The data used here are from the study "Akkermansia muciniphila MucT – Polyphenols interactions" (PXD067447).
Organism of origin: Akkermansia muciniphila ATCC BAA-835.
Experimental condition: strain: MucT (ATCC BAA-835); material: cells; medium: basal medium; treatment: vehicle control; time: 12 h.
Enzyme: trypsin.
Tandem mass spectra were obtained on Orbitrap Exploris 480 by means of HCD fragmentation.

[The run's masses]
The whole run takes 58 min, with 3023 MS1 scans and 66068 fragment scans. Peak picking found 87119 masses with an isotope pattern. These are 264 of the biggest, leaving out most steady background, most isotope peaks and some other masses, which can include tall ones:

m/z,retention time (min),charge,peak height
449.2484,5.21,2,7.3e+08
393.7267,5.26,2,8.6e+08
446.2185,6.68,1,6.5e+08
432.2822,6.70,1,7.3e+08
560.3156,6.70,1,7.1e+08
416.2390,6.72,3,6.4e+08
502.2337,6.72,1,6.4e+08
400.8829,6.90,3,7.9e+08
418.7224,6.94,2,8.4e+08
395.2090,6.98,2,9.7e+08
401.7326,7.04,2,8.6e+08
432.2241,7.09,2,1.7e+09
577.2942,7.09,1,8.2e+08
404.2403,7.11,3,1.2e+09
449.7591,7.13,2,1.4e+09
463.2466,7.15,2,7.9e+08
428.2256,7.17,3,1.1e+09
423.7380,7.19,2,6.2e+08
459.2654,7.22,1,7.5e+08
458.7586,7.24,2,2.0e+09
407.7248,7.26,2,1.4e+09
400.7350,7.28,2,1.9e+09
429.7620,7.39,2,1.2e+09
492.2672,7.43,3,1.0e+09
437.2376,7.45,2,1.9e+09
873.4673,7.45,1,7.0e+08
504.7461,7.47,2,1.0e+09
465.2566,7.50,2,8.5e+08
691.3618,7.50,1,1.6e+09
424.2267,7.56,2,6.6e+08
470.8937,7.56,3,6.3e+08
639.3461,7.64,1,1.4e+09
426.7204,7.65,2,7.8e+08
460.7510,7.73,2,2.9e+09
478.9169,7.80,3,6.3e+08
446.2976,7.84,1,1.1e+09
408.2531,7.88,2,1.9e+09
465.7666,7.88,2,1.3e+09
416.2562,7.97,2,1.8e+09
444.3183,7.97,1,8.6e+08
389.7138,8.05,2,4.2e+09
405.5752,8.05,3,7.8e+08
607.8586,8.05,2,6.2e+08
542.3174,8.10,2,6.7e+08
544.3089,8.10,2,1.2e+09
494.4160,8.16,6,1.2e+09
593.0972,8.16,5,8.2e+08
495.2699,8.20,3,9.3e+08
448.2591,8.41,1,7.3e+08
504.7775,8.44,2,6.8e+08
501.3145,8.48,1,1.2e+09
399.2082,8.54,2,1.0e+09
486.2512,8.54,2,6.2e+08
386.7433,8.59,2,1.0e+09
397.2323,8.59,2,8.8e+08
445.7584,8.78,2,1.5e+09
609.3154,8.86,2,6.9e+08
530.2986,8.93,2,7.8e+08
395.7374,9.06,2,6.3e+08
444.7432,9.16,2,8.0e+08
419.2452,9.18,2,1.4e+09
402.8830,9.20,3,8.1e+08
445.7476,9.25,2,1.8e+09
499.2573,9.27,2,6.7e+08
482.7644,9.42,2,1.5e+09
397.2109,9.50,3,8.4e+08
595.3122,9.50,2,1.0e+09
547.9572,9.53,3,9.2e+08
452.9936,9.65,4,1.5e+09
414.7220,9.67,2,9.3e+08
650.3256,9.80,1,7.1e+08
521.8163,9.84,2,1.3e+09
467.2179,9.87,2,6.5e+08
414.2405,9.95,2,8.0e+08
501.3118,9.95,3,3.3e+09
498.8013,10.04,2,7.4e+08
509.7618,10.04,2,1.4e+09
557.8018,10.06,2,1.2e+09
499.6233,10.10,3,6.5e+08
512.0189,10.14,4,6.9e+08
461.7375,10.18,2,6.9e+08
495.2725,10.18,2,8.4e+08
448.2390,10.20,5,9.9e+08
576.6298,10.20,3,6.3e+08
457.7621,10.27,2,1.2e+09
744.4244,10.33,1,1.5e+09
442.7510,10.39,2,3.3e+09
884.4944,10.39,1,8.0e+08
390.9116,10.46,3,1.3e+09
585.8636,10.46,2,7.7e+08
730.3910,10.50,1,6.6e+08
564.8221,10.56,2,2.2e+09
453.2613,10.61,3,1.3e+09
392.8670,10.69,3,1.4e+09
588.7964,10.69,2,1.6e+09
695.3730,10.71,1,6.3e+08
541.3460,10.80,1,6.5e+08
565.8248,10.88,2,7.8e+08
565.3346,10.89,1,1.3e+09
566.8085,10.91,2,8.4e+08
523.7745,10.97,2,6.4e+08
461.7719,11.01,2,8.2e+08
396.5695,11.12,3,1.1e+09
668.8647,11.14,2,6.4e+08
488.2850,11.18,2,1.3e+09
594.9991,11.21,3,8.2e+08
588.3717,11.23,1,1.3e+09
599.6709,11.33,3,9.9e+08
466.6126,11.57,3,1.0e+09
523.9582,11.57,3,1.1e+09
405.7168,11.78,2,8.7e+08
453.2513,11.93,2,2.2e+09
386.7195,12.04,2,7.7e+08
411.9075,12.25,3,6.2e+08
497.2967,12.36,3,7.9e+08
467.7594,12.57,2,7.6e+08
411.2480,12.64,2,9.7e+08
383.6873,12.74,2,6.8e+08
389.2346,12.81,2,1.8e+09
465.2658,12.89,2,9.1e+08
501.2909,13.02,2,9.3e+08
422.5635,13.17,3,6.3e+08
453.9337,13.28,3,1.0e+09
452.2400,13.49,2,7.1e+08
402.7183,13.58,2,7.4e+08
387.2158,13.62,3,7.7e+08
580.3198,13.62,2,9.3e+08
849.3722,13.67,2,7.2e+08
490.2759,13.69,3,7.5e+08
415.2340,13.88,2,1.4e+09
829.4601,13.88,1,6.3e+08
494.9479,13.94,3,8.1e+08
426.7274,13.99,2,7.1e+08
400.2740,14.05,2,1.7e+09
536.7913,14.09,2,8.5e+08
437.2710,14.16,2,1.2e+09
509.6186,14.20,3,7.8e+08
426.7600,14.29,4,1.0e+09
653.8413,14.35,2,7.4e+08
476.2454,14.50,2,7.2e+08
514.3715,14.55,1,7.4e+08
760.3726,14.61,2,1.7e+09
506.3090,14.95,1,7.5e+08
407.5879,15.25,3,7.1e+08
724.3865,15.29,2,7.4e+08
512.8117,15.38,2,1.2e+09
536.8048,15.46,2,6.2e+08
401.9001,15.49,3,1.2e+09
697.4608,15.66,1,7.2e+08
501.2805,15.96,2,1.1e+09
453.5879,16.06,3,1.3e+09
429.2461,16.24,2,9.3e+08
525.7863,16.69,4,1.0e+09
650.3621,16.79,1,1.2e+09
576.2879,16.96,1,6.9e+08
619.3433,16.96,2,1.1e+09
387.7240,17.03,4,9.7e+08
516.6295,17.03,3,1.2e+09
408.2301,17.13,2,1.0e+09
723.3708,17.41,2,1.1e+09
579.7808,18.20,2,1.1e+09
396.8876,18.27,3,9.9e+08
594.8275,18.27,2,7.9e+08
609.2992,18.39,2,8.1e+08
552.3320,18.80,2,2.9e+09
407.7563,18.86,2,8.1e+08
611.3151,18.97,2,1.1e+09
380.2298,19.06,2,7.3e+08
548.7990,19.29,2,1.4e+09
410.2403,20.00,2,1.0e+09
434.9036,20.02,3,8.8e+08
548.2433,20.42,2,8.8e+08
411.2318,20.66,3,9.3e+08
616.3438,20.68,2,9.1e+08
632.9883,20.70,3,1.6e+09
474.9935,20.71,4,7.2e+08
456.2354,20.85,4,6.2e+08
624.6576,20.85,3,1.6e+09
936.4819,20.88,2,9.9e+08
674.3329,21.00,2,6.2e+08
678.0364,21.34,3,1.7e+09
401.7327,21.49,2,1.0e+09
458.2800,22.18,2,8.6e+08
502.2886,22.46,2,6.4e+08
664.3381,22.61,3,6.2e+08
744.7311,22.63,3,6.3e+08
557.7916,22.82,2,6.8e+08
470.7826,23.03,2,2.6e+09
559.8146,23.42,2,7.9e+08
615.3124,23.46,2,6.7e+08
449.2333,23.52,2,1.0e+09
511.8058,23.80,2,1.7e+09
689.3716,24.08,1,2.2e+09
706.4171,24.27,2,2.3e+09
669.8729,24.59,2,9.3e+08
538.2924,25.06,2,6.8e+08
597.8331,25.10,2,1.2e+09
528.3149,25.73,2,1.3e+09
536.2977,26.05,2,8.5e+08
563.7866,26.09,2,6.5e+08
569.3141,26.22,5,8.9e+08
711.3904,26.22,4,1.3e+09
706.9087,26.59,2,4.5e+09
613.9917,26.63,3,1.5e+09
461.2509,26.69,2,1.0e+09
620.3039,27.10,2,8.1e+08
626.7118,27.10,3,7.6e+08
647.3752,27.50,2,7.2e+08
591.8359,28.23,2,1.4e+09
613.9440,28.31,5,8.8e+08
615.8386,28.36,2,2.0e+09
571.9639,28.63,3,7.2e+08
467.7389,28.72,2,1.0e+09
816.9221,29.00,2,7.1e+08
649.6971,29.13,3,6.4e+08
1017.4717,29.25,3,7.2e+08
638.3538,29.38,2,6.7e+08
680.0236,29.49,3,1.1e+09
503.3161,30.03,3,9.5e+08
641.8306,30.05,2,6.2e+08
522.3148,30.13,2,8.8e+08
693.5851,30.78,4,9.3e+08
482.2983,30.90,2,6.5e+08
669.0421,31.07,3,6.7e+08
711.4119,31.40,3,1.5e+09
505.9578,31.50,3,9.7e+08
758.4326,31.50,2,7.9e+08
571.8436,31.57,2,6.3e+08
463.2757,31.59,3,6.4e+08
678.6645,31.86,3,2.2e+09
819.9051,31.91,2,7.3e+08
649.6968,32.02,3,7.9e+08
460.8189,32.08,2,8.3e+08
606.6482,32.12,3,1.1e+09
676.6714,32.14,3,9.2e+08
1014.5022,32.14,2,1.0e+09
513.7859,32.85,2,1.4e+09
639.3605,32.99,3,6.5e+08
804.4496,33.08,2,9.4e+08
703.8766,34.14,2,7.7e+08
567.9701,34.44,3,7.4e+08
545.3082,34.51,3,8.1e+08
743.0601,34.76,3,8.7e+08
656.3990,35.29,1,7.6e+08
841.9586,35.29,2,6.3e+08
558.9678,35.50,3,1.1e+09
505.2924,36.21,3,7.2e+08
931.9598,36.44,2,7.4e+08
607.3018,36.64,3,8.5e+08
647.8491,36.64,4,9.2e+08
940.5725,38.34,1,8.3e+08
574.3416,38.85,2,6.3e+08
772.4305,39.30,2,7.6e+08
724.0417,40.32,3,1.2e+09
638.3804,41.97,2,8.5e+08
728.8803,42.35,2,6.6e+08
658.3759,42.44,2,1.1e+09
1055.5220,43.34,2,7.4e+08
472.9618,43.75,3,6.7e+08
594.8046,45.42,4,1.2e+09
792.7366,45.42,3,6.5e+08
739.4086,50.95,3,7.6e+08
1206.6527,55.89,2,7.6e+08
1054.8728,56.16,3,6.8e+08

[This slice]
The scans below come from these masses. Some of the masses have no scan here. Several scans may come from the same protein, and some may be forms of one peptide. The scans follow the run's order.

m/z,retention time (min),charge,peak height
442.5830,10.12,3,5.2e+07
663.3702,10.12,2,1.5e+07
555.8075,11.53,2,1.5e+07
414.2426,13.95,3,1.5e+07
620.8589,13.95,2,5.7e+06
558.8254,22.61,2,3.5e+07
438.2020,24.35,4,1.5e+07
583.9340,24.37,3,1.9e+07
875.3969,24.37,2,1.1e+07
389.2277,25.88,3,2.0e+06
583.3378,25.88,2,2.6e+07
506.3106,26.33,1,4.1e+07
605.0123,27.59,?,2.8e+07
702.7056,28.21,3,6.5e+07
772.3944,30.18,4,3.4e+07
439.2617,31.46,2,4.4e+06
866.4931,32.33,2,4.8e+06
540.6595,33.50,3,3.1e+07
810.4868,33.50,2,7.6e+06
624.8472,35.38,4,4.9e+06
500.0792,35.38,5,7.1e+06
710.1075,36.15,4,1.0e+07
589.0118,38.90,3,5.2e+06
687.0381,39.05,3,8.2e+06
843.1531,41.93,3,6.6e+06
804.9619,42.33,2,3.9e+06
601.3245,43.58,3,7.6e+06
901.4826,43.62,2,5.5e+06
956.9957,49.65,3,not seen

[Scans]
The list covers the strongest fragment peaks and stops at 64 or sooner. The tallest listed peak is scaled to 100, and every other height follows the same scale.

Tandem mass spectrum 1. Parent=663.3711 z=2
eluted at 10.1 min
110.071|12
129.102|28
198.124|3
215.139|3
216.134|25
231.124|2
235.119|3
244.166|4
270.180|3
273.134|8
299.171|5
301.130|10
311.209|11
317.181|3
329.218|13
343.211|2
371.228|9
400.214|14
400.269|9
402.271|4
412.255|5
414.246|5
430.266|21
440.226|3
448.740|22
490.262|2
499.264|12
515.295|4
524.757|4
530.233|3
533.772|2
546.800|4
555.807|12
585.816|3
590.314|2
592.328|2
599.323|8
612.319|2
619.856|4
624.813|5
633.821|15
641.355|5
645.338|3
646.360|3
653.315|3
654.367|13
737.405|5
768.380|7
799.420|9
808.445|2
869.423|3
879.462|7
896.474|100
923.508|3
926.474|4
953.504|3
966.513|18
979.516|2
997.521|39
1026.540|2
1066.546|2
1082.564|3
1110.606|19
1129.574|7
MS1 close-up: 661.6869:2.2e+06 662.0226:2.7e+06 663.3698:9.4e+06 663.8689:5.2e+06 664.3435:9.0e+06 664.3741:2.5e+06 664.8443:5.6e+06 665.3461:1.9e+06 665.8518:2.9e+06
Ions assigned: y2 +PK 244.166 | y3 +R 400.269 | y4 +D 515.295 | y6 +HF 799.420 | y6++ 400.214 | y7 +P 896.474 | y7++ 448.740 | y8 +T 997.521 | y8++ 499.264 | y9 +I 1110.606 | y9++ 555.807 | y10++ +K 619.856 | b2 +SK 216.134 | b3 +I 329.218 | b4 +T 430.266 | b8 926.474 | b9 +R 1082.564 | b10++ +P 590.314 | y1-H2O 129.102 | y5-NH3 645.338 | y7-NH3++ 440.226 | y8-H2O 979.516 | y8-H2O++ 490.262 | y9-H2O++ 546.800 | b2-H2O 198.124 | b3-H2O 311.209 | b4-H2O 412.255 | a4 402.271 | prec-H2O++ 654.367 | int IT 215.139 | int PH 235.119 | int PHFDR 653.315 | H immonium 110.071
Best candidate: SKITPHFDRPK
Estimated confidence: high
From: RNA methyltransferase, TrmA family (Amuc_0850, B2UQE8)

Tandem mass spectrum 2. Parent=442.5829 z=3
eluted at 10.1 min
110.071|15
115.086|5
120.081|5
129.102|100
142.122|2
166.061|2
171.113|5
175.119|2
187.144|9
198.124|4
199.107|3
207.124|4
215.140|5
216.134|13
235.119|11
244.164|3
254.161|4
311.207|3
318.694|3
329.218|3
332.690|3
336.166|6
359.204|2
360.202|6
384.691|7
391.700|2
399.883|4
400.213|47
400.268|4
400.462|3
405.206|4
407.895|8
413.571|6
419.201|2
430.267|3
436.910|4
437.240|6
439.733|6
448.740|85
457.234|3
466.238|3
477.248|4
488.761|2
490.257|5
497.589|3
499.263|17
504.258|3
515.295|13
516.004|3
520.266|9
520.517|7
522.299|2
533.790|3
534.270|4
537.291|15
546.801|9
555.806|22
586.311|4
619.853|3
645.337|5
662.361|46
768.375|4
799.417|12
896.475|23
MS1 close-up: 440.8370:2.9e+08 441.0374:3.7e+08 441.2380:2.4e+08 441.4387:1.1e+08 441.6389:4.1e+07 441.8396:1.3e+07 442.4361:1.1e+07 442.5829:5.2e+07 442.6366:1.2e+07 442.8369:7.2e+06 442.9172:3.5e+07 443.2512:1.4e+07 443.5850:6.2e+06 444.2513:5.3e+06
Same neutral mass as scan 1, in a different charge state and at about the same time. Recurring here: that scan's y4, y6, y6++, y7, y7++, y8++, y9++ and y10++.
Ions assigned: y2 +PK 244.164 | y3 +R 400.268 | y4 +D 515.295 | y5 +F 662.361 | y6 +H 799.417 | y6++ 400.213 | y7 +P 896.475 | y7++ 448.740 | y8++ +T 499.263 | y9++ +I 555.806 | y10++ +K 619.853 | y10+++ 413.571 | b2 +SK 216.134 | b3 +I 329.218 | b4 +T 430.267 | b6++ +PH 332.690 | y1-H2O 129.102 | y5-NH3 645.337 | y6-NH3++ 391.700 | y7-H2O++ 439.733 | y8-H2O++ 490.257 | y9-H2O++ 546.801 | b2-H2O 198.124 | b2-NH3 199.107 | b3-H2O 311.207 | b4-NH3++ 207.124 | prec-NH3+++ 436.910 | int IT-CO 187.144 | int IT 215.140 | int PH 235.119 | int RP 254.161 | int TPH 336.166 | int FDR 419.201 | H immonium 110.071 | F immonium 120.081 | prec-NH3+++ iso1 437.240
Best candidate: SKITPHFDRPK
Estimated confidence: fairly high
Runners-up: SKITPHFDKPR - very low
From: RNA methyltransferase, TrmA family (Amuc_0850, B2UQE8)

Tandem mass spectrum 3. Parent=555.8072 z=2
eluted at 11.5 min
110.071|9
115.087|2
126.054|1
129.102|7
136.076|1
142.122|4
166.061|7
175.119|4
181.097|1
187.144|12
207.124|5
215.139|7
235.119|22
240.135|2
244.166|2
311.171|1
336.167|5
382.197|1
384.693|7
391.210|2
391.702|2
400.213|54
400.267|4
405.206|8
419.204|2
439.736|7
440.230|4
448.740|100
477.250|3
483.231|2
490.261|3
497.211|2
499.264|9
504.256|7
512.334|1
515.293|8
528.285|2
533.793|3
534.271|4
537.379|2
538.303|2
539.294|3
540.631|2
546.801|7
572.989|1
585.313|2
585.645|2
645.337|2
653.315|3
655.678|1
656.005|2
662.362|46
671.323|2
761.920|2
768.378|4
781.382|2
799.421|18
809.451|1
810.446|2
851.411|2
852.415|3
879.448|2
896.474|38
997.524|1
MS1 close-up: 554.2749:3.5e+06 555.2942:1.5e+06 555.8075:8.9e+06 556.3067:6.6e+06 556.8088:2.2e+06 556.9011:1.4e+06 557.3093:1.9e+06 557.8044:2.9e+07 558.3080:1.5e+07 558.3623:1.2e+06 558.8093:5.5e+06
Ions assigned: y1 +R 175.119 | y3 +KP 400.267 | y4 +D 515.293 | y5 +F 662.362 | y6 +H 799.421 | y6++ 400.213 | y7 +P 896.474 | y7++ 448.740 | y8 +T 997.524 | y8++ 499.264 | b2 +IT 215.139 | y5-NH3 645.337 | y6-H2O++ 391.210 | y6-NH3++ 391.702 | y7-NH3 879.448 | y7-H2O++ 439.736 | y7-NH3++ 440.230 | y8-H2O++ 490.261 | a2 187.144 | prec-H2O++ 546.801 | int PH-CO 207.124 | int PH 235.119 | int TPH 336.167 | int TPHF 483.231 | int PHFD 497.211 | H immonium 110.071
Best candidate: ITPHFDKPR
Estimated confidence: medium
Runners-up: ITPHFDRPK - very low

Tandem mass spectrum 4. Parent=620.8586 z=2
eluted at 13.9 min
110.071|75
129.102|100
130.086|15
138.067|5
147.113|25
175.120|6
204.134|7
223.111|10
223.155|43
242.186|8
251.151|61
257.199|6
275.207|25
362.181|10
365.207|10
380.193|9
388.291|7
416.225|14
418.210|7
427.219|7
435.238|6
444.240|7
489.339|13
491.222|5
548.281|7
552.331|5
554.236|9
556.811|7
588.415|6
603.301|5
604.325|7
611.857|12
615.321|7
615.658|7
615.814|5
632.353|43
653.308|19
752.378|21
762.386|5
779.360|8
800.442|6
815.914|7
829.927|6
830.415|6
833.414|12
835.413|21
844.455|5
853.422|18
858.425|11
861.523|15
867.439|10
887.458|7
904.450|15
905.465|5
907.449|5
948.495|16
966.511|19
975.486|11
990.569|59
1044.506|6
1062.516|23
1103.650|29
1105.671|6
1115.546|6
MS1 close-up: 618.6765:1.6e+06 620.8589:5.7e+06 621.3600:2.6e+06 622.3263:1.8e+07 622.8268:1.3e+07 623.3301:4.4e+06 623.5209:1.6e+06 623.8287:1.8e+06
Ions assigned: y1 +K 147.113 | y2 +K 275.207 | y3 +L 388.291 | y4 +T 489.339 | y5 +V 588.415 | y7 +C[Propionamide]V 861.523 | y8 +E 990.569 | y9 +L 1103.650 | y9++ 552.331 | b2 +HL 251.151 | b3 +E 380.193 | b4 +C[Propionamide] 554.236 | b5 +V 653.308 | b6 +V 752.378 | b7 +T 853.422 | b7++ 427.219 | b8 +L 966.511 | y1-H2O 129.102 | y1-NH3 130.086 | y2-H2O 257.199 | b3-H2O 362.181 | b7-H2O 835.413 | b7-H2O++ 418.210 | b8-H2O 948.495 | a2 223.155 | prec-H2O++ 611.857 | int LK 242.186 | H immonium 110.071
Best candidate: HLEC[Propionamide]VVTLKK
Estimated confidence: fairly high
From: RNA methyltransferase, TrmA family (Amuc_0850, B2UQE8)

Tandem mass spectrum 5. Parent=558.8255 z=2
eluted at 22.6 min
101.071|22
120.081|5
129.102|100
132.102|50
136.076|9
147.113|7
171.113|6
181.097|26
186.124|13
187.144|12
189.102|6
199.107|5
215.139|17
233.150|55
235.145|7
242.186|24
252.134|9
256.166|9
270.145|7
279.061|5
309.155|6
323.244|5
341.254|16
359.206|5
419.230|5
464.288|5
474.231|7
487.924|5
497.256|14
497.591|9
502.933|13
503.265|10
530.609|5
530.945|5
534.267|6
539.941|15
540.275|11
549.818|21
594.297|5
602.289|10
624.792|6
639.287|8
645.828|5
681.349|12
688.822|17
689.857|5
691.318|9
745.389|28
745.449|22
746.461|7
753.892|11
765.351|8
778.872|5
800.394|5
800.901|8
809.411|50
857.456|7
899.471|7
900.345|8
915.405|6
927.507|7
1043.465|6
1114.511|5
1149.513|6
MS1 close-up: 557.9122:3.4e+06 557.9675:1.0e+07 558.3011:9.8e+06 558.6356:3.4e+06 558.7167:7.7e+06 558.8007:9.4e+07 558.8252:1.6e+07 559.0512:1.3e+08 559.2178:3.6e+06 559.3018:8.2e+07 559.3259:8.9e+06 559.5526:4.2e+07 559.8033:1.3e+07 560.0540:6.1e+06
Ions assigned: y1 +K 147.113 | y4 +GFL 464.288 | y7 +PAI 745.449 | b6 540.275 | b9 +IGF 857.456 | y1-H2O 129.102 | y2-H2O 242.186 | prec-H2O++ 549.818 | F immonium 120.081
Best candidate: EGGKPAIGFLK
Estimated confidence: fairly high
From: RNA methyltransferase, TrmA family (Amuc_0850, B2UQE8)

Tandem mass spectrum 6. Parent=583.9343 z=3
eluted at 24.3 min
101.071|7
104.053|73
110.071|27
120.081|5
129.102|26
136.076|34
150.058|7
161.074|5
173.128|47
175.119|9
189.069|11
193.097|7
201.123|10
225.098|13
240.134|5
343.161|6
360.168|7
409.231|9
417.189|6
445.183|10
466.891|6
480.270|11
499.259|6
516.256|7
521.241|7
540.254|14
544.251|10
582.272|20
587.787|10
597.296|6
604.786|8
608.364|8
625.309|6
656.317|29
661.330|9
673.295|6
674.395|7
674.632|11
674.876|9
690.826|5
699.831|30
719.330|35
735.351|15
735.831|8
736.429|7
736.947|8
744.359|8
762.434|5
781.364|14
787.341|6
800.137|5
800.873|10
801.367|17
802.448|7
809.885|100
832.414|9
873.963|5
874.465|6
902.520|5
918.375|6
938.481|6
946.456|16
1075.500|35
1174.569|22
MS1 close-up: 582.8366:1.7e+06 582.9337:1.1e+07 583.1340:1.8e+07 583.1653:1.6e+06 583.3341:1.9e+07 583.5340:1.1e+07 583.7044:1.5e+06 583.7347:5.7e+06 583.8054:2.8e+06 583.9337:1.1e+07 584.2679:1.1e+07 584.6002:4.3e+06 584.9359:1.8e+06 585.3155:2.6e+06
Ions assigned: y1 +M 150.058 | y4 +RFE 582.272 | y5 +H 719.330 | y5++ 360.168 | y6 +L 832.414 | y7 +N 946.456 | y8 +E 1075.500 | y9 +V 1174.569 | y9++ 587.787 | y10++ +H 656.317 | y11++ +S 699.831 | y11+++ 466.891 | y12++ +Y 781.364 | y12+++ 521.241 | y13+++ +G 540.254 | b2 +MG 189.069 | b8 918.375 | b13++ 800.873 | y11-H2O++ 690.826 | y13-NH3++ 801.367 | a2 161.074 | int SH 225.098 | int VEN 343.161 | int GYSH 445.183 | M immonium 104.053 | H immonium 110.071 | F immonium 120.081 | Y immonium 136.076
Best candidate: MGYSHVENLHRFEM
Estimated confidence: high
From: Rhodanese domain protein (Amuc_0063, B2ULB9)
Looks chimeric with: SIQWLGNRDKNKPFLLVVGHKAPHR [z=5] - y1 175.119 | b2 201.123 | y3 409.231 | y4 480.270 | y5 608.364 | y7 802.448

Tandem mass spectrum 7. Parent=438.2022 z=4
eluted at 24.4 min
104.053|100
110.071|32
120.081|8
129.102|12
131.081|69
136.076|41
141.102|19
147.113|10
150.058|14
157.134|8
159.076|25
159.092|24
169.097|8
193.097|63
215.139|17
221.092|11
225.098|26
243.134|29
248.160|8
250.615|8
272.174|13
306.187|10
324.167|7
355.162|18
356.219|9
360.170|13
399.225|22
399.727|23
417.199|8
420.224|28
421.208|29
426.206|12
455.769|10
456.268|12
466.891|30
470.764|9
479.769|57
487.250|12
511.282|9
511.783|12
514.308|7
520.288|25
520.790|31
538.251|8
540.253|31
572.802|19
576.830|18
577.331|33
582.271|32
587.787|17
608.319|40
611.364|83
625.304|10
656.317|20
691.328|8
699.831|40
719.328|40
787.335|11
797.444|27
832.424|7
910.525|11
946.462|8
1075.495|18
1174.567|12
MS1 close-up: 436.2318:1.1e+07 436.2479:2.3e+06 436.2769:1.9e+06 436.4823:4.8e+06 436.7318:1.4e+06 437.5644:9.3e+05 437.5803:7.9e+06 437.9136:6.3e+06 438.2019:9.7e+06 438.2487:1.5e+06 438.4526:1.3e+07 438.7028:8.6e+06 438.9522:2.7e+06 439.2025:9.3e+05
The same neutral mass as scan 6, at another charge and at about the same time. Recurring here: that scan's y7, y8, y9, y9++, y10++, y11++, y11+++ and y13+++.
Ions assigned: y1 +M 150.058 | y4 +RFE 582.271 | y5 +H 719.328 | y5++ 360.170 | y7 +NL 946.462 | y8 +E 1075.495 | y8++ 538.251 | y9 +V 1174.567 | y9++ 587.787 | y10++ +H 656.317 | y11++ +S 699.831 | y11+++ 466.891 | y13+++ +GY 540.253 | y11-NH3++ 691.328 | int SHV 324.167 | M immonium 104.053 | H immonium 110.071 | F immonium 120.081 | Y immonium 136.076
Best candidate: MGYSHVENLHRFEM
Estimated confidence: high
From: Rhodanese domain protein (Amuc_0063, B2ULB9)

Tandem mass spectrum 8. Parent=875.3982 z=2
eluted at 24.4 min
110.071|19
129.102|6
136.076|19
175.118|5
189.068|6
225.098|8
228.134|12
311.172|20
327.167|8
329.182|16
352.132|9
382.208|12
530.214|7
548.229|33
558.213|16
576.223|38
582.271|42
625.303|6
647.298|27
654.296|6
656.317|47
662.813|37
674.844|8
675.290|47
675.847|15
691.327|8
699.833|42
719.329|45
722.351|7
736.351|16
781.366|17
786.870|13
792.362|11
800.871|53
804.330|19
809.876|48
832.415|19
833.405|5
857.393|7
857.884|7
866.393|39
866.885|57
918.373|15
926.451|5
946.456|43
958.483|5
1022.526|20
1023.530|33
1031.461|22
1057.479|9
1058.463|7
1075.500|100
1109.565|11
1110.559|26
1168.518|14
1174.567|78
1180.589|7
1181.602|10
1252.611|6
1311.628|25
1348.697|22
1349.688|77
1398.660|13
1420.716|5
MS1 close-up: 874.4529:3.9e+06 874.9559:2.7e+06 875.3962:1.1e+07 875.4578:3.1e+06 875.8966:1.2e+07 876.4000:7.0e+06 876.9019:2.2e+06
The same neutral mass as scan 6, at another charge and at about the same time. Shared peaks include that scan's y5, y6, y7, y8, y9, y10++, y11++ and y12++.
Ions assigned: y4 582.271 | y5 +H 719.329 | y6 +L 832.415 | y7 +N 946.456 | y8 +E 1075.500 | y9 +V 1174.567 | y10 +H 1311.628 | y10++ 656.317 | y11 +S 1398.660 | y11++ 699.833 | y12++ +Y 781.366 | y13++ +G 809.876 | b2 +MG 189.068 | b3 +Y 352.132 | b5 +SH 576.223 | b6 +V 675.290 | b7 +E 804.330 | b8 +N 918.373 | b9 +L 1031.461 | b10 +H 1168.518 | b11++ +R 662.813 | b12++ +F 736.351 | b13++ +E 800.871 | y8-H2O 1057.479 | y8-NH3 1058.463 | b5-H2O 558.213 | b11-NH3++ 654.296 | b13-NH3++ 792.362 | a5 548.229 | a6 647.298 | prec-H2O++ 866.393 | prec-NH3++ 866.885 | int SH 225.098 | int NL 228.134 | H immonium 110.071 | Y immonium 136.076
Best candidate: MGYSHVENLHRFEM
Estimated confidence: high
From: Rhodanese domain protein (Amuc_0063, B2ULB9)

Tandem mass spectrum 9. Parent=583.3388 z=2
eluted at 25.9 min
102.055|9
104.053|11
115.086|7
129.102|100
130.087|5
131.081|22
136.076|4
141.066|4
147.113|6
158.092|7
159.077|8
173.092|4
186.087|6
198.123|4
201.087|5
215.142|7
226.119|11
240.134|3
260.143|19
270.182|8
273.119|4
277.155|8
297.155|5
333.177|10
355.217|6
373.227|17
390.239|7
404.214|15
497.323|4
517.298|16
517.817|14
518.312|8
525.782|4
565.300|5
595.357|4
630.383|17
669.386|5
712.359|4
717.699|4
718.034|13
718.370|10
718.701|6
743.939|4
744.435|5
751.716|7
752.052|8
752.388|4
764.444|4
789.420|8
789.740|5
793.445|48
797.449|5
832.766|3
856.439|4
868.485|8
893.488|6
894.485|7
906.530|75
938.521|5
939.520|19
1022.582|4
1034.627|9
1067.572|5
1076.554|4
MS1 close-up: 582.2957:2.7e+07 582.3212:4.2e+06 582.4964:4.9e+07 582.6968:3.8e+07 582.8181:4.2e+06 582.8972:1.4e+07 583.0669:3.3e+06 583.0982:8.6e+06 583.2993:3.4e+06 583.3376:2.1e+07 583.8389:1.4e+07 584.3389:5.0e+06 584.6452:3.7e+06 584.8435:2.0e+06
Ions assigned: y1 +K 147.113 | y3 +GE 333.177 | y4 +A 404.214 | y5 +I 517.298 | y6 +I 630.383 | y7 +Y 793.445 | y8 +L 906.530 | y9 +K 1034.627 | y9++ 517.817 | b2 +MK 260.143 | b3 +L 373.227 | y1-H2O 129.102 | y1-NH3 130.087 | b3-H2O 355.217 | int LY 277.155 | int LYI 390.239 | E immonium 102.055 | M immonium 104.053 | Y immonium 136.076
Best candidate: MKLYIIAGEK
Estimated confidence: high
From: Lipid-A-disaccharide synthase (Amuc_2052, B2UP91)

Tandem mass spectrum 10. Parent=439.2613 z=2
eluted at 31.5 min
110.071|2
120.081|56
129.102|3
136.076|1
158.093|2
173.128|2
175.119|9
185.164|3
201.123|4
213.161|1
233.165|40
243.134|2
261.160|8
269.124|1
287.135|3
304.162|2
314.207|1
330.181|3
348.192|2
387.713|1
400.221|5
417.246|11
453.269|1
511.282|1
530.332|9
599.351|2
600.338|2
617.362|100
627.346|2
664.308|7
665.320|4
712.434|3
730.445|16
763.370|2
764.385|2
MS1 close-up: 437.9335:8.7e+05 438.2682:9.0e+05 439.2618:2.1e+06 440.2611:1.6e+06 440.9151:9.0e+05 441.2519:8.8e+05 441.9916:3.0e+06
Ions assigned: y1 +R 175.119 | y2 +E 304.162 | y3 +L 417.246 | y4 +I 530.332 | y5 +S 617.362 | y6 +L 730.445 | b2 +FL 261.160 | b3 +S 348.192 | y1-NH3 158.093 | y2-NH3 287.135 | y3-NH3 400.221 | y5-H2O 599.351 | y5-NH3 600.338 | y6-H2O 712.434 | b3-H2O 330.181 | a2 233.165 | int LS-CO 173.128 | int LS 201.123 | int LE 243.134 | int LSI 314.207 | F immonium 120.081
Best candidate: FLSILER
Estimated confidence: high
From: Lipid-A-disaccharide synthase (Amuc_2052, B2UP91)

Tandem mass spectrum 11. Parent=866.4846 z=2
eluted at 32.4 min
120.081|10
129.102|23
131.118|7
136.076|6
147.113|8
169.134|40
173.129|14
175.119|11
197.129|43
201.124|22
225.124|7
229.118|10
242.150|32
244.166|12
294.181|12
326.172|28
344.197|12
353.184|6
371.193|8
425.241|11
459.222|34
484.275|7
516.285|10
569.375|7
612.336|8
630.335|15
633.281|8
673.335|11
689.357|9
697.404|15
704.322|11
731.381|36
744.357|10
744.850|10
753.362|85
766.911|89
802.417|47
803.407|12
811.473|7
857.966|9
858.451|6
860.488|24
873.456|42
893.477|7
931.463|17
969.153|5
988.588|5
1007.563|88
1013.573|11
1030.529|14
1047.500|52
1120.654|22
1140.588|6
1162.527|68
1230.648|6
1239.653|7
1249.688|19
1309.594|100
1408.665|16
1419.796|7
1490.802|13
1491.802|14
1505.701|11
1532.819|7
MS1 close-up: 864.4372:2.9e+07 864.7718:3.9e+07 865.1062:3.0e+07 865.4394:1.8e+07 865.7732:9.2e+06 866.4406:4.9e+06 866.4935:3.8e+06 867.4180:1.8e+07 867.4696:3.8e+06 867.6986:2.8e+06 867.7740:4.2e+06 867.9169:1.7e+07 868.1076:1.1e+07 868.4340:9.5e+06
Ions assigned: y1 +R 175.119 | y7 697.404 | y10 +PVN 1007.563 | y11 +L 1120.654 | y12 +E 1249.688 | y14 +GL 1419.796 | b2 +LQ 242.150 | b6 612.336 | y9-NH3 893.477 | b2-NH3 225.124 | b4-NH3 353.184
Best candidate: LQAGLELPVNPAVASPR
Estimated confidence: fairly high
From: RNA methyltransferase, TrmA family (Amuc_0850, B2UQE8)

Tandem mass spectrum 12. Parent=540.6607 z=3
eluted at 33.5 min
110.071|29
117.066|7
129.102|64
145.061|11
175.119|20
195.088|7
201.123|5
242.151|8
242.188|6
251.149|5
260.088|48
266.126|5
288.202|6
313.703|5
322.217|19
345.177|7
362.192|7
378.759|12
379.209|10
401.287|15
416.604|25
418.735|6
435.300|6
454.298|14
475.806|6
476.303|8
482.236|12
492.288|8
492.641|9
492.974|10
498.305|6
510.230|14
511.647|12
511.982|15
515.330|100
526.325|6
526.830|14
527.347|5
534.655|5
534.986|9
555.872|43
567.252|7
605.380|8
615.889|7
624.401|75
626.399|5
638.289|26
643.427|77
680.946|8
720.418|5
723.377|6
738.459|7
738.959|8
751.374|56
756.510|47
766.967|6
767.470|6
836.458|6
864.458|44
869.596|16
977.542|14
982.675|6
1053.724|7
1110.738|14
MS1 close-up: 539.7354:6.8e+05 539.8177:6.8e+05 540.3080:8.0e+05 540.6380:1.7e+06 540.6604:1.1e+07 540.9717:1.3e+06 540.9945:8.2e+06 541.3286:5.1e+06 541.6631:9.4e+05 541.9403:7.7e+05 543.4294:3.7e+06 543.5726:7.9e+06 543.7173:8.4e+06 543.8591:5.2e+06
Ions assigned: y1 +R 175.119 | y2 +L 288.202 | y3 +L 401.287 | y4 +N 515.330 | y5 +K 643.427 | y5++ 322.217 | y6 +L 756.510 | y6++ 378.759 | y7 +L 869.596 | y7++ 435.300 | y8 +L 982.675 | y9 +A 1053.724 | y10 +G 1110.738 | y10++ 555.872 | y11++ +H 624.401 | y12++ +I 680.946 | y12+++ 454.298 | y13++ +D 738.459 | y13+++ 492.641 | y14++ +G 766.967 | y14+++ 511.647 | b2 +SG 145.061 | b3 +D 260.088 | b5 +IH 510.230 | b6 +G 567.252 | b7 +A 638.289 | b8 +L 751.374 | b9 +L 864.458 | b10 +L 977.542 | y4-NH3 498.305 | y5-NH3 626.399 | y5-NH3++ 313.703 | y11-NH3++ 615.889 | a2 117.066 | a5 482.236 | a8 723.377 | a9 836.458 | prec-H2O+++ 534.655 | prec-NH3+++ 534.986 | int HG 195.088 | int GAL 242.151 | int LK 242.188 | int IH 251.149 | int HGA 266.126 | int IHGA 379.209 | H immonium 110.071 | y13+++ iso1 492.974 | y14+++ iso1 511.982 | y13++ iso1 738.959 | y14++ iso1 767.470
Best candidate: SGDIHGALLLKNLLR
Estimated confidence: high
From: Lipid-A-disaccharide synthase (Amuc_2052, B2UP91)

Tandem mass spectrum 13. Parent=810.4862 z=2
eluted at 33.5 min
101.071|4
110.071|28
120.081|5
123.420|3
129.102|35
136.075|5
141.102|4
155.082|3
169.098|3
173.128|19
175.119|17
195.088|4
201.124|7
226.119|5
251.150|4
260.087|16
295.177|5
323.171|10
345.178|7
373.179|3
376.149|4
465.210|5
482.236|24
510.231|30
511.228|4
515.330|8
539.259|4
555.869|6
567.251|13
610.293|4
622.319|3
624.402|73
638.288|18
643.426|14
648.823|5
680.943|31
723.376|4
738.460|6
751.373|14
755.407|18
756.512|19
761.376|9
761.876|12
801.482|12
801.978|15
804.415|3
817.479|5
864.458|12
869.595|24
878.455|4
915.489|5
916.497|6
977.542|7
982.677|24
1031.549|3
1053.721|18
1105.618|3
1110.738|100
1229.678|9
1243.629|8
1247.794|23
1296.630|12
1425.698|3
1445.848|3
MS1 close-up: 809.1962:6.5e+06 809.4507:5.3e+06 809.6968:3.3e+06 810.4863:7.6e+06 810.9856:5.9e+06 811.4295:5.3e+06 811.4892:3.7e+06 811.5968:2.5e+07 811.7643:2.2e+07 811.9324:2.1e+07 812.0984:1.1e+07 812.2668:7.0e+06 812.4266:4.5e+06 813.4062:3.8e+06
The same neutral mass as scan 12, at another charge and at about the same time. Recurring here: that scan's y7, y8, y9, y10, y10++, y11++, y12++ and y13++.
Ions assigned: y1 +R 175.119 | y4 +NLL 515.330 | y5 +K 643.426 | y6 +L 756.512 | y7 +L 869.595 | y8 +L 982.677 | y9 +A 1053.721 | y10 +G 1110.738 | y10++ 555.869 | y11 +H 1247.794 | y11++ 624.402 | y12++ +I 680.943 | y13++ +D 738.460 | b3 +SGD 260.087 | b5 +IH 510.231 | b6 +G 567.251 | b7 +A 638.288 | b8 +L 751.373 | b9 +L 864.458 | b10 +L 977.542 | b14 1445.848 | a5 482.236 | a6 539.259 | a7 610.293 | a8 723.376 | prec-H2O++ 801.482 | prec-NH3++ 801.978 | int HG 195.088 | int IH 251.150 | H immonium 110.071
Best candidate: SGDIHGALLLKNLLR
Estimated confidence: high
From: Lipid-A-disaccharide synthase (Amuc_2052, B2UP91)

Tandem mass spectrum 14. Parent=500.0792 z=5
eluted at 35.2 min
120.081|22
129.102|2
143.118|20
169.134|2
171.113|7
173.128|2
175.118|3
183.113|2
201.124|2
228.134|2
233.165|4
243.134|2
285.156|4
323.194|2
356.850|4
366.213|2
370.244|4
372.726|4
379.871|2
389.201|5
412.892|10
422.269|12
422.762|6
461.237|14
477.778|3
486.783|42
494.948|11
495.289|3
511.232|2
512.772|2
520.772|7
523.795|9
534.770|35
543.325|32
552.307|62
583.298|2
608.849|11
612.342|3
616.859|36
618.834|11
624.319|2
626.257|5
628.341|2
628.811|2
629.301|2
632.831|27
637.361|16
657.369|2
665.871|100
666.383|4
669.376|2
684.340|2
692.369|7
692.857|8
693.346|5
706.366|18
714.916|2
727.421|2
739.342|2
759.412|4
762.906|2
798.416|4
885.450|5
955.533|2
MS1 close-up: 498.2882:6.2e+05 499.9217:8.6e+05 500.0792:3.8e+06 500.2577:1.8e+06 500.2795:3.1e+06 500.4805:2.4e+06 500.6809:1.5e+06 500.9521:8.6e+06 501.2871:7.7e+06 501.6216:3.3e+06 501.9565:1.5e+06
Ions assigned: y1 +R 175.118 | y5++ 323.194 | y6++ +V 372.726 | y7++ +V 422.269 | y8++ +E 486.783 | y9++ +I 543.325 | y10++ +F 616.859 | y12++ +PV 714.916 | b7++ 461.237 | b8++ +F 534.770 | b8+++ 356.850 | b9++ +P 583.298 | b9+++ 389.201 | b10++ +V 632.831 | b11++ +F 706.366 | b12++ +I 762.906 | y6-NH3 727.421 | y8-NH3 955.533 | y8-H2O++ 477.778 | b10-NH3++ 624.319 | int LS-CO 173.128 | int LS-H2O 183.113 | int LS 201.124 | int EI 243.134 | F immonium 120.081
Best candidate: NREIDRHFPVFIEVVNRLSR
Estimated confidence: high
From: Lipid-A-disaccharide synthase (Amuc_2052, B2UP91)

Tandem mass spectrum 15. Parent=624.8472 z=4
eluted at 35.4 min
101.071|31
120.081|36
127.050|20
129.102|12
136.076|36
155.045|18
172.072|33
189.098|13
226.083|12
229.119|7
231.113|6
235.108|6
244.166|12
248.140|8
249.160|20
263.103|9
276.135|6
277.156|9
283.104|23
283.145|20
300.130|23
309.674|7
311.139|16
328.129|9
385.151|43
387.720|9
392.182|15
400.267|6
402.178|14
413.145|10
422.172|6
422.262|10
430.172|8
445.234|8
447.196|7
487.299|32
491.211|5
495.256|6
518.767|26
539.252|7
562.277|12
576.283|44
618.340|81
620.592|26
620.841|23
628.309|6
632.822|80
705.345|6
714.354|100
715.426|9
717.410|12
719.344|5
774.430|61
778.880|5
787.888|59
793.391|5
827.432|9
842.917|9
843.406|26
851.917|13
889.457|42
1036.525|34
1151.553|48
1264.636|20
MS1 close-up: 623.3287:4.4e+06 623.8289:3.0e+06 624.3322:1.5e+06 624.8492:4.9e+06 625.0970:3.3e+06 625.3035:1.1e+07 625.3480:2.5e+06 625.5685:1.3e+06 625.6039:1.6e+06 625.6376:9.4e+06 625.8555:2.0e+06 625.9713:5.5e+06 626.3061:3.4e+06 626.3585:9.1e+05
Ions assigned: y7++ 422.262 | b5 628.309 | b10 1264.636 | b10++ 632.822 | b13++ +FIE 827.432 | b4-H2O++ 248.140 | prec-NH3++++ 620.592 | F immonium 120.081 | prec-NH3++++ iso1 620.841
Best candidate: NREIDRHFPVFIEVVNRLSR
Estimated confidence: low
From: Lipid-A-disaccharide synthase (Amuc_2052, B2UP91), if the peptide is right
Looks chimeric with: GNQFYLDFDGVMSRPK [z=3] - b2 172.072 | y2 244.166 | b3 300.130 | y3 400.267 | b4 447.196 | y4 487.299 | y5 618.340 | y6 717.410 | y7 774.430 | y8 889.457 | y9 1036.525 | y10 1151.553

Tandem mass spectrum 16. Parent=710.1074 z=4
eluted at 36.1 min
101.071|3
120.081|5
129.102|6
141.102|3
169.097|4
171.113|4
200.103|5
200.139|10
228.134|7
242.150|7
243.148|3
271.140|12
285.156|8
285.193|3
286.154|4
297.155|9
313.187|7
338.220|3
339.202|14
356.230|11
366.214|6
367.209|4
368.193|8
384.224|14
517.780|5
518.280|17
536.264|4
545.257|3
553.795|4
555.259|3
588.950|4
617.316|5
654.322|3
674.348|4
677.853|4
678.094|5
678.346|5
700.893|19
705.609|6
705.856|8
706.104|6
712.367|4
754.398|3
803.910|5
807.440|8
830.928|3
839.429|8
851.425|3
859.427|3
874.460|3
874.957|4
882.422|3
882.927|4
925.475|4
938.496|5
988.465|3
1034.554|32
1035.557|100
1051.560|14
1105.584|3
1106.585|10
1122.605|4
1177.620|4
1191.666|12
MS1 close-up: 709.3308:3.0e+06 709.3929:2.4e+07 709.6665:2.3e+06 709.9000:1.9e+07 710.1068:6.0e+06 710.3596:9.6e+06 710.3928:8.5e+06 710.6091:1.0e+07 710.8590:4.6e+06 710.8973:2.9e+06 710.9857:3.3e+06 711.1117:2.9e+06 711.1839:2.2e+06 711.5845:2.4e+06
Ions assigned: y8 1034.554 | y8++ 517.780 | y9 +A 1105.584 | y14++ 803.910 | y15++ +A 839.429 | y16++ +A 874.957 | y17++ +T 925.475 | y17+++ 617.316 | y23+++ 851.425 | b2 +ER 286.154 | b6 712.367 | b7 +F 859.427 | b8 +E 988.465 | b9++ +T 545.257 | y15-NH3++ 830.928 | b9-H2O++ 536.264 | prec-H2O++++ 705.609 | prec-NH3++++ 705.856 | F immonium 120.081 | prec-NH3++++ iso1 706.104
Best candidate: ERPELSFETAASTEALAERMRGMVR
Estimated confidence: fairly high
From: Lipid-A-disaccharide synthase (Amuc_2052, B2UP91)

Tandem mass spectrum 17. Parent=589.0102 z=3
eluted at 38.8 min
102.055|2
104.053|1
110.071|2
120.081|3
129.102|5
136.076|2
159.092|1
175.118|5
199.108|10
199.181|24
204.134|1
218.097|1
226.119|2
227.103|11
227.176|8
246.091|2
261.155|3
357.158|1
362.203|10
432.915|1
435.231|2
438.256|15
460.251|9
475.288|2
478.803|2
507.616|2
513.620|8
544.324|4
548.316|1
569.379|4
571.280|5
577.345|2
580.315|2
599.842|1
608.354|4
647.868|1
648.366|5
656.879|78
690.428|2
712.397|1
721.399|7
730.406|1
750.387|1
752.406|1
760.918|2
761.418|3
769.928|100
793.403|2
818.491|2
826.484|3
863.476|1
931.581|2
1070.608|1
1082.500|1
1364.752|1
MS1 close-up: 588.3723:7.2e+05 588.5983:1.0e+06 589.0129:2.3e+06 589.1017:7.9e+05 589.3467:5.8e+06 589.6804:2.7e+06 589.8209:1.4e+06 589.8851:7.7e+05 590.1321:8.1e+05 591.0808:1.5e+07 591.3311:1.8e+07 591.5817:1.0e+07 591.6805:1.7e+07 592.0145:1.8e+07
Ions assigned: y1 +R 175.118 | y8++ 478.803 | y9++ +M 544.324 | y10++ +Q 608.354 | y11++ +P 656.879 | y12++ +E 721.399 | y13++ +P 769.928 | y13+++ 513.620 | b2 +II 227.176 | y9-NH3 1070.608 | y10-NH3++ 599.842 | y11-H2O++ 647.868 | y11-NH3++ 648.366 | y12-H2O++ 712.397 | y13-H2O++ 760.918 | y13-NH3++ 761.418 | a2 199.181 | int PE-CO 199.108 | int PQ 226.119 | int PE 227.103 | int PQM 357.158 | E immonium 102.055 | M immonium 104.053
Best candidate: IIPEPQMLINVVSRR
Estimated confidence: high
From: DNA-directed RNA polymerase, omega subunit (Amuc_1577, B2ULL0)

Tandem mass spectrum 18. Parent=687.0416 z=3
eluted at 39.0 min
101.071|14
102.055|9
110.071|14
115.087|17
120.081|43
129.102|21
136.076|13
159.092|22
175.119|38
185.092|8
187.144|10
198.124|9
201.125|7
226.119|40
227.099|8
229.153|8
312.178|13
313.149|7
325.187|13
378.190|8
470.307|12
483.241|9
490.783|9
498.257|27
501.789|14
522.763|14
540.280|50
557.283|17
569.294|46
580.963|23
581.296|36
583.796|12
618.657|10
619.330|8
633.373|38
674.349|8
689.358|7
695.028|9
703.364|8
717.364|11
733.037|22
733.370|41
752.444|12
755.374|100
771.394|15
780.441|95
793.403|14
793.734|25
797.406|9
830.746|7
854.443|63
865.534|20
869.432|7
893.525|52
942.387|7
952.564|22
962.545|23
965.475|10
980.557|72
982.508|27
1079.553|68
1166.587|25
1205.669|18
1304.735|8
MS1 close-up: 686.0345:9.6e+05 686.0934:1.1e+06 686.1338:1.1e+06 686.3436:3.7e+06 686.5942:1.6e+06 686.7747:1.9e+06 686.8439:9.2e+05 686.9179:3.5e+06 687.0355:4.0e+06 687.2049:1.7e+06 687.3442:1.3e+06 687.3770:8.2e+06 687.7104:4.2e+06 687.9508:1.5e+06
Ions assigned: y1 +R 175.119 | y2 +H 312.178 | y3 +W 498.257 | y4 +A 569.294 | y5 +W 755.374 | y5++ 378.190 | y6 +V 854.443 | y7 +Q 982.508 | y8 +P 1079.553 | y8++ 540.280 | y9 +S 1166.587 | y9++ 583.796 | b4 470.307 | b5 +Y 633.373 | b6 +F 780.441 | b7 +I 893.525 | b8 +S 980.557 | b8++ 490.783 | b10 +PQ 1205.669 | b11 +V 1304.735 | y7-NH3 965.475 | y7-NH3++ 483.241 | b8-H2O 962.545 | a6 752.444 | a7 865.534 | a8 952.564 | int SP 185.092 | int PQ-CO 198.124 | int IS 201.125 | int PQ 226.119 | int SPQ 313.149 | int PQV 325.187 | Q immonium 101.071 | H immonium 110.071 | F immonium 120.081 | Y immonium 136.076 | W immonium 159.092
Best candidate: TRIVYFISPQVWAWHR
Estimated confidence: high
From: Lipid-A-disaccharide synthase (Amuc_2052, B2UP91)

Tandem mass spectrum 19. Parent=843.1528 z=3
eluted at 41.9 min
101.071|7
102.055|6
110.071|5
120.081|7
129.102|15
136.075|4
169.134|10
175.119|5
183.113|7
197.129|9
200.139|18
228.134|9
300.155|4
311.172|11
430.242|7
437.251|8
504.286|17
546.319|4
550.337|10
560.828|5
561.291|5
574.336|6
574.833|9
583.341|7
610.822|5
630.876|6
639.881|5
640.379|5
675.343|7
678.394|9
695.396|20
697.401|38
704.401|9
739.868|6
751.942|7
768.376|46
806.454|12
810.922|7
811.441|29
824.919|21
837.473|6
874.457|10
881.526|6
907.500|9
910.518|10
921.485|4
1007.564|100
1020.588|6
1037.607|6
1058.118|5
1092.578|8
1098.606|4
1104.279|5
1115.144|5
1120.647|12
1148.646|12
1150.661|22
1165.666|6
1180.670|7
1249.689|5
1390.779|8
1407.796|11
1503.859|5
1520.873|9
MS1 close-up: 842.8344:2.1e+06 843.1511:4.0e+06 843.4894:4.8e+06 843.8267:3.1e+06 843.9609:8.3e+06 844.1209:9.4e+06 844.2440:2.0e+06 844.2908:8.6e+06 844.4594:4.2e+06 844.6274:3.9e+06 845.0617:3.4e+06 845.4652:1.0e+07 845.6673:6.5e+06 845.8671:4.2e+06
Against scan 11, this peptide measures about 795.48 Da heavier. Recurring here: scan 11's y1, y7, y10, y11 and y12. Moved by the same mass: that scan's b6 to 1407.796 (b13 here).
Ions assigned: y1 +R 175.119 | y4 +ASP 430.242 | y7 +PAV 697.401 | y8 +N 811.441 | y9 +V 910.518 | y10 +P 1007.564 | y10++ 504.286 | y11 +L 1120.647 | y11++ 560.828 | y12 +E 1249.689 | y21++ 1115.144 | y22++ +A 1150.661 | b2 +QV 228.134 | b9 1037.607 | b11 +AG 1165.666 | b11++ 583.341 | b12++ +L 639.881 | b13 +E 1407.796 | b13++ 704.401 | b14 +L 1520.873 | b9-NH3 1020.588 | b10-NH3++ 546.319 | b11-NH3 1148.646 | b11-H2O++ 574.336 | b12-H2O++ 630.876 | b13-NH3 1390.779 | b13-H2O++ 695.396 | b14-NH3 1503.859 | b14-H2O++ 751.942 | a1 101.071 | a2 200.139 | prec-NH3+++ 837.473 | int PV-CO 169.134 | int PV 197.129 | int ADL 300.155 | int PVN 311.172 | E immonium 102.055 | b11-H2O++ iso1 574.833 | b12++ iso1 640.379
Best candidate: QVADLLRLQAGLELPVNPAVASPR
Estimated confidence: high
From: RNA methyltransferase, TrmA family (Amuc_0850, B2UQE8)

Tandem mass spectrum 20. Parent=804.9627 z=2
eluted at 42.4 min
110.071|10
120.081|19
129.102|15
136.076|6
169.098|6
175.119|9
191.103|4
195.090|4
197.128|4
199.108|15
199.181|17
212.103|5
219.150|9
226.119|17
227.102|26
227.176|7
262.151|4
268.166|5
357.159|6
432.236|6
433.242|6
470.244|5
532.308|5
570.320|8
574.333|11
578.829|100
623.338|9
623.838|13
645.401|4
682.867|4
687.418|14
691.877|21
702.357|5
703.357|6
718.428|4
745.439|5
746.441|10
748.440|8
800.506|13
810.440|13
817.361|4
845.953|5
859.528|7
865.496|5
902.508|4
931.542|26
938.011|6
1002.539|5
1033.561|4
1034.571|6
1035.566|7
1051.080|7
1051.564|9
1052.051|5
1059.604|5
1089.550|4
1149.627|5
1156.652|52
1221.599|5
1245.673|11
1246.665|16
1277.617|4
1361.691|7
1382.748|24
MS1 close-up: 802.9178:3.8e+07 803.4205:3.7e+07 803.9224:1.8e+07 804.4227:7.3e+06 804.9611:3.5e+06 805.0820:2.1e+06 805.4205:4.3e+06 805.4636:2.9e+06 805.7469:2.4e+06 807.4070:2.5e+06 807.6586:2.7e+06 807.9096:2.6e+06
Compared with scan 17, the neutral mass is about 156.10 Da lighter. Shared peaks include that scan's b2 and y1. Moved by the same mass, divided by the ion's charge: scan 17's y11++ to 578.829 (y10++ here), y13++ to 691.877 (y12++ here).
Ions assigned: y1 +R 175.119 | y2 +S 262.151 | y5 +NVV 574.333 | y6 +I 687.418 | y7 +L 800.506 | y8 +M 931.542 | y9 +Q 1059.604 | y10 +P 1156.652 | y10++ 578.829 | y12 +PE 1382.748 | y12++ 691.877 | b2 +II 227.176 | b10 1149.627 | y10-NH3++ 570.320 | y12-H2O++ 682.867 | a2 199.181 | int PE-CO 199.108 | int PQ 226.119 | int PE 227.102 | int PQM 357.159 | int PQML 470.244
Best candidate: IIPEPQMLINVVSR
Estimated confidence: high
From: DNA-directed RNA polymerase, omega subunit (Amuc_1577, B2ULL0)

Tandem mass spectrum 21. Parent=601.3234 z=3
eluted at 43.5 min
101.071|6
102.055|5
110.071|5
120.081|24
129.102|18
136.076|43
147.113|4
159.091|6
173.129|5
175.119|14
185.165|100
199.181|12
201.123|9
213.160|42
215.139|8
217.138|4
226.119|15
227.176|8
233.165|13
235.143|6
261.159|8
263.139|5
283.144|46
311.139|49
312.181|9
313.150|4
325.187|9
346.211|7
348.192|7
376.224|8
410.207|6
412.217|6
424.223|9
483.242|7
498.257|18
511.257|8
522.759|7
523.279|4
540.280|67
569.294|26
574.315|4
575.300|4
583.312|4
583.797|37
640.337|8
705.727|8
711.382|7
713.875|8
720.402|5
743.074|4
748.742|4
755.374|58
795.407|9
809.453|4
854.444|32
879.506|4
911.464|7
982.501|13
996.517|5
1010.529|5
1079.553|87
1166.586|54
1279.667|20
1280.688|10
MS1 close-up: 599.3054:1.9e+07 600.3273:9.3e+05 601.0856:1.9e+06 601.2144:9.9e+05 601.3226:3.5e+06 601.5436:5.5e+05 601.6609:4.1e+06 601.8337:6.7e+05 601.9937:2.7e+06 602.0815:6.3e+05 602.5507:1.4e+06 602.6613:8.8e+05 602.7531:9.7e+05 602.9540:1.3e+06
Compared with scan 18, this peptide measures about 257.15 Da lighter. The peaks in common include scan 18's y4, y5, y6, y7, y8, y8++, y9 and y9++. Moved by the same mass: that scan's b4 to 213.160 (b2 here), b5 to 376.224 (b3 here).
Ions assigned: y1 +R 175.119 | y2 +H 312.181 | y3 +W 498.257 | y4 +A 569.294 | y5 +W 755.374 | y6 +V 854.444 | y7 +Q 982.501 | y8 +P 1079.553 | y8++ 540.280 | y9 +S 1166.586 | y9++ 583.797 | y10 +I 1279.667 | y10++ 640.337 | y11++ +F 713.875 | y12++ +Y 795.407 | b2 +IV 213.160 | b3 +Y 376.224 | y7-NH3++ 483.242 | a2 185.165 | int IS-CO 173.129 | int IS 201.123 | int PQ 226.119 | int FI-CO 233.165 | int VY-CO 235.143 | int FI 261.159 | int VY 263.139 | int YF-CO 283.144 | int YF 311.139 | int SPQ 313.150 | int PQV 325.187 | int FIS 348.192 | int VYF 410.207 | int SPQV 412.217 | int YFI 424.223 | int YFIS 511.257 | Q immonium 101.071 | H immonium 110.071 | F immonium 120.081 | Y immonium 136.076 | W immonium 159.091
Best candidate: IVYFISPQVWAWHR
Estimated confidence: high
From: Lipid-A-disaccharide synthase (Amuc_2052, B2UP91)

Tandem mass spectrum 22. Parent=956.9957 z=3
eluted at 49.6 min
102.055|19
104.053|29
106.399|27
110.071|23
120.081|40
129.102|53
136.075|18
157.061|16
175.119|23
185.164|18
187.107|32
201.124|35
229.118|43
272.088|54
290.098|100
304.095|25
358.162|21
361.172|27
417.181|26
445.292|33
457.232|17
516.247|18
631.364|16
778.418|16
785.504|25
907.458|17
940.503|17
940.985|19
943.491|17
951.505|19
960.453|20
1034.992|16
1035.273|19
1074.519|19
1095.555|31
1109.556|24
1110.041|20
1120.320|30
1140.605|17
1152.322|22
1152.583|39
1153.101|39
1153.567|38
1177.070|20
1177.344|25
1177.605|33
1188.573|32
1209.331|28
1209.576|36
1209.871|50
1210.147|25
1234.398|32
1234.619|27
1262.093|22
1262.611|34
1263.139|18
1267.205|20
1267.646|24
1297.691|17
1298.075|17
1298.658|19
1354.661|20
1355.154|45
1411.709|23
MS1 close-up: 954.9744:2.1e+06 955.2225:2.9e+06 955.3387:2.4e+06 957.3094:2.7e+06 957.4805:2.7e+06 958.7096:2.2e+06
Ions assigned: -
Best candidate: none found

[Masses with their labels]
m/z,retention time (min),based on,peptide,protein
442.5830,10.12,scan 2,SKITPHFDRPK,"RNA methyltransferase, TrmA family (B2UQE8)"
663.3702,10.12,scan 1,SKITPHFDRPK,"RNA methyltransferase, TrmA family (B2UQE8)"
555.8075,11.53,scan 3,ITPHFDKPR (uncertain),-
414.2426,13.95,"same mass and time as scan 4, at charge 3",HLEC[Propionamide]VVTLKK,"RNA methyltransferase, TrmA family (B2UQE8)"
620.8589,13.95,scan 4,HLEC[Propionamide]VVTLKK,"RNA methyltransferase, TrmA family (B2UQE8)"
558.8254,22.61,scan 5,EGGKPAIGFLK,"RNA methyltransferase, TrmA family (B2UQE8)"
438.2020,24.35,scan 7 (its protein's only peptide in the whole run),MGYSHVENLHRFEM,Rhodanese domain protein (B2ULB9) (rests on one peptide)
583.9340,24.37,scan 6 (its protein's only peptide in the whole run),MGYSHVENLHRFEM,Rhodanese domain protein (B2ULB9) (rests on one peptide)
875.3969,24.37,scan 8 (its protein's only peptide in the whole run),MGYSHVENLHRFEM,Rhodanese domain protein (B2ULB9) (rests on one peptide)
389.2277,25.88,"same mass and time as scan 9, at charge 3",MKLYIIAGEK,Lipid-A-disaccharide synthase (B2UP91)
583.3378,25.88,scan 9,MKLYIIAGEK,Lipid-A-disaccharide synthase (B2UP91)
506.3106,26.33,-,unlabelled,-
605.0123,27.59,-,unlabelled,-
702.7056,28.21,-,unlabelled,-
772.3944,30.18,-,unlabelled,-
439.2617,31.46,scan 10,FLSILER,Lipid-A-disaccharide synthase (B2UP91)
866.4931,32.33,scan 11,LQAGLELPVNPAVASPR,"RNA methyltransferase, TrmA family (B2UQE8)"
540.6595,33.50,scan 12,SGDIHGALLLKNLLR,Lipid-A-disaccharide synthase (B2UP91)
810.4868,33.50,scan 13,SGDIHGALLLKNLLR,Lipid-A-disaccharide synthase (B2UP91)
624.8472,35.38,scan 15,NREIDRHFPVFIEVVNRLSR (uncertain),"Lipid-A-disaccharide synthase (B2UP91), if the peptide is right"
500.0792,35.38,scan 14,NREIDRHFPVFIEVVNRLSR,Lipid-A-disaccharide synthase (B2UP91)
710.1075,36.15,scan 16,ERPELSFETAASTEALAERMRGMVR,Lipid-A-disaccharide synthase (B2UP91)
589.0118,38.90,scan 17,IIPEPQMLINVVSRR,"DNA-directed RNA polymerase, omega subunit (B2ULL0)"
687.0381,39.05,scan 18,TRIVYFISPQVWAWHR,Lipid-A-disaccharide synthase (B2UP91)
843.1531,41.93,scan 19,QVADLLRLQAGLELPVNPAVASPR,"RNA methyltransferase, TrmA family (B2UQE8)"
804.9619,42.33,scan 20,IIPEPQMLINVVSR,"DNA-directed RNA polymerase, omega subunit (B2ULL0)"
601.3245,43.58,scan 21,IVYFISPQVWAWHR,Lipid-A-disaccharide synthase (B2UP91)
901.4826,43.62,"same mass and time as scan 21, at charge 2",IVYFISPQVWAWHR,Lipid-A-disaccharide synthase (B2UP91)
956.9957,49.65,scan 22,unlabelled,-

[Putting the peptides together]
- Scans 1, 2, 4, 5, 11 and 19: 5 peptides of RNA methyltransferase, TrmA family (Amuc_0850, B2UQE8). These scans cover residues 110-133, 139-160 and 396-405 of its 407 residues.
- Scans 9, 10, 12, 13, 14, 16, 18 and 21: 7 peptides of Lipid-A-disaccharide synthase (Amuc_2052, B2UP91). These scans cover residues 5-29, 77-83, 115-130 and 194-238 of its 376 residues. Scan 15 may belong here too.
- Scans 17 and 20: 2 peptides of DNA-directed RNA polymerase, omega subunit (Amuc_1577, B2ULL0). These scans cover residues 12-26 of its 73 residues.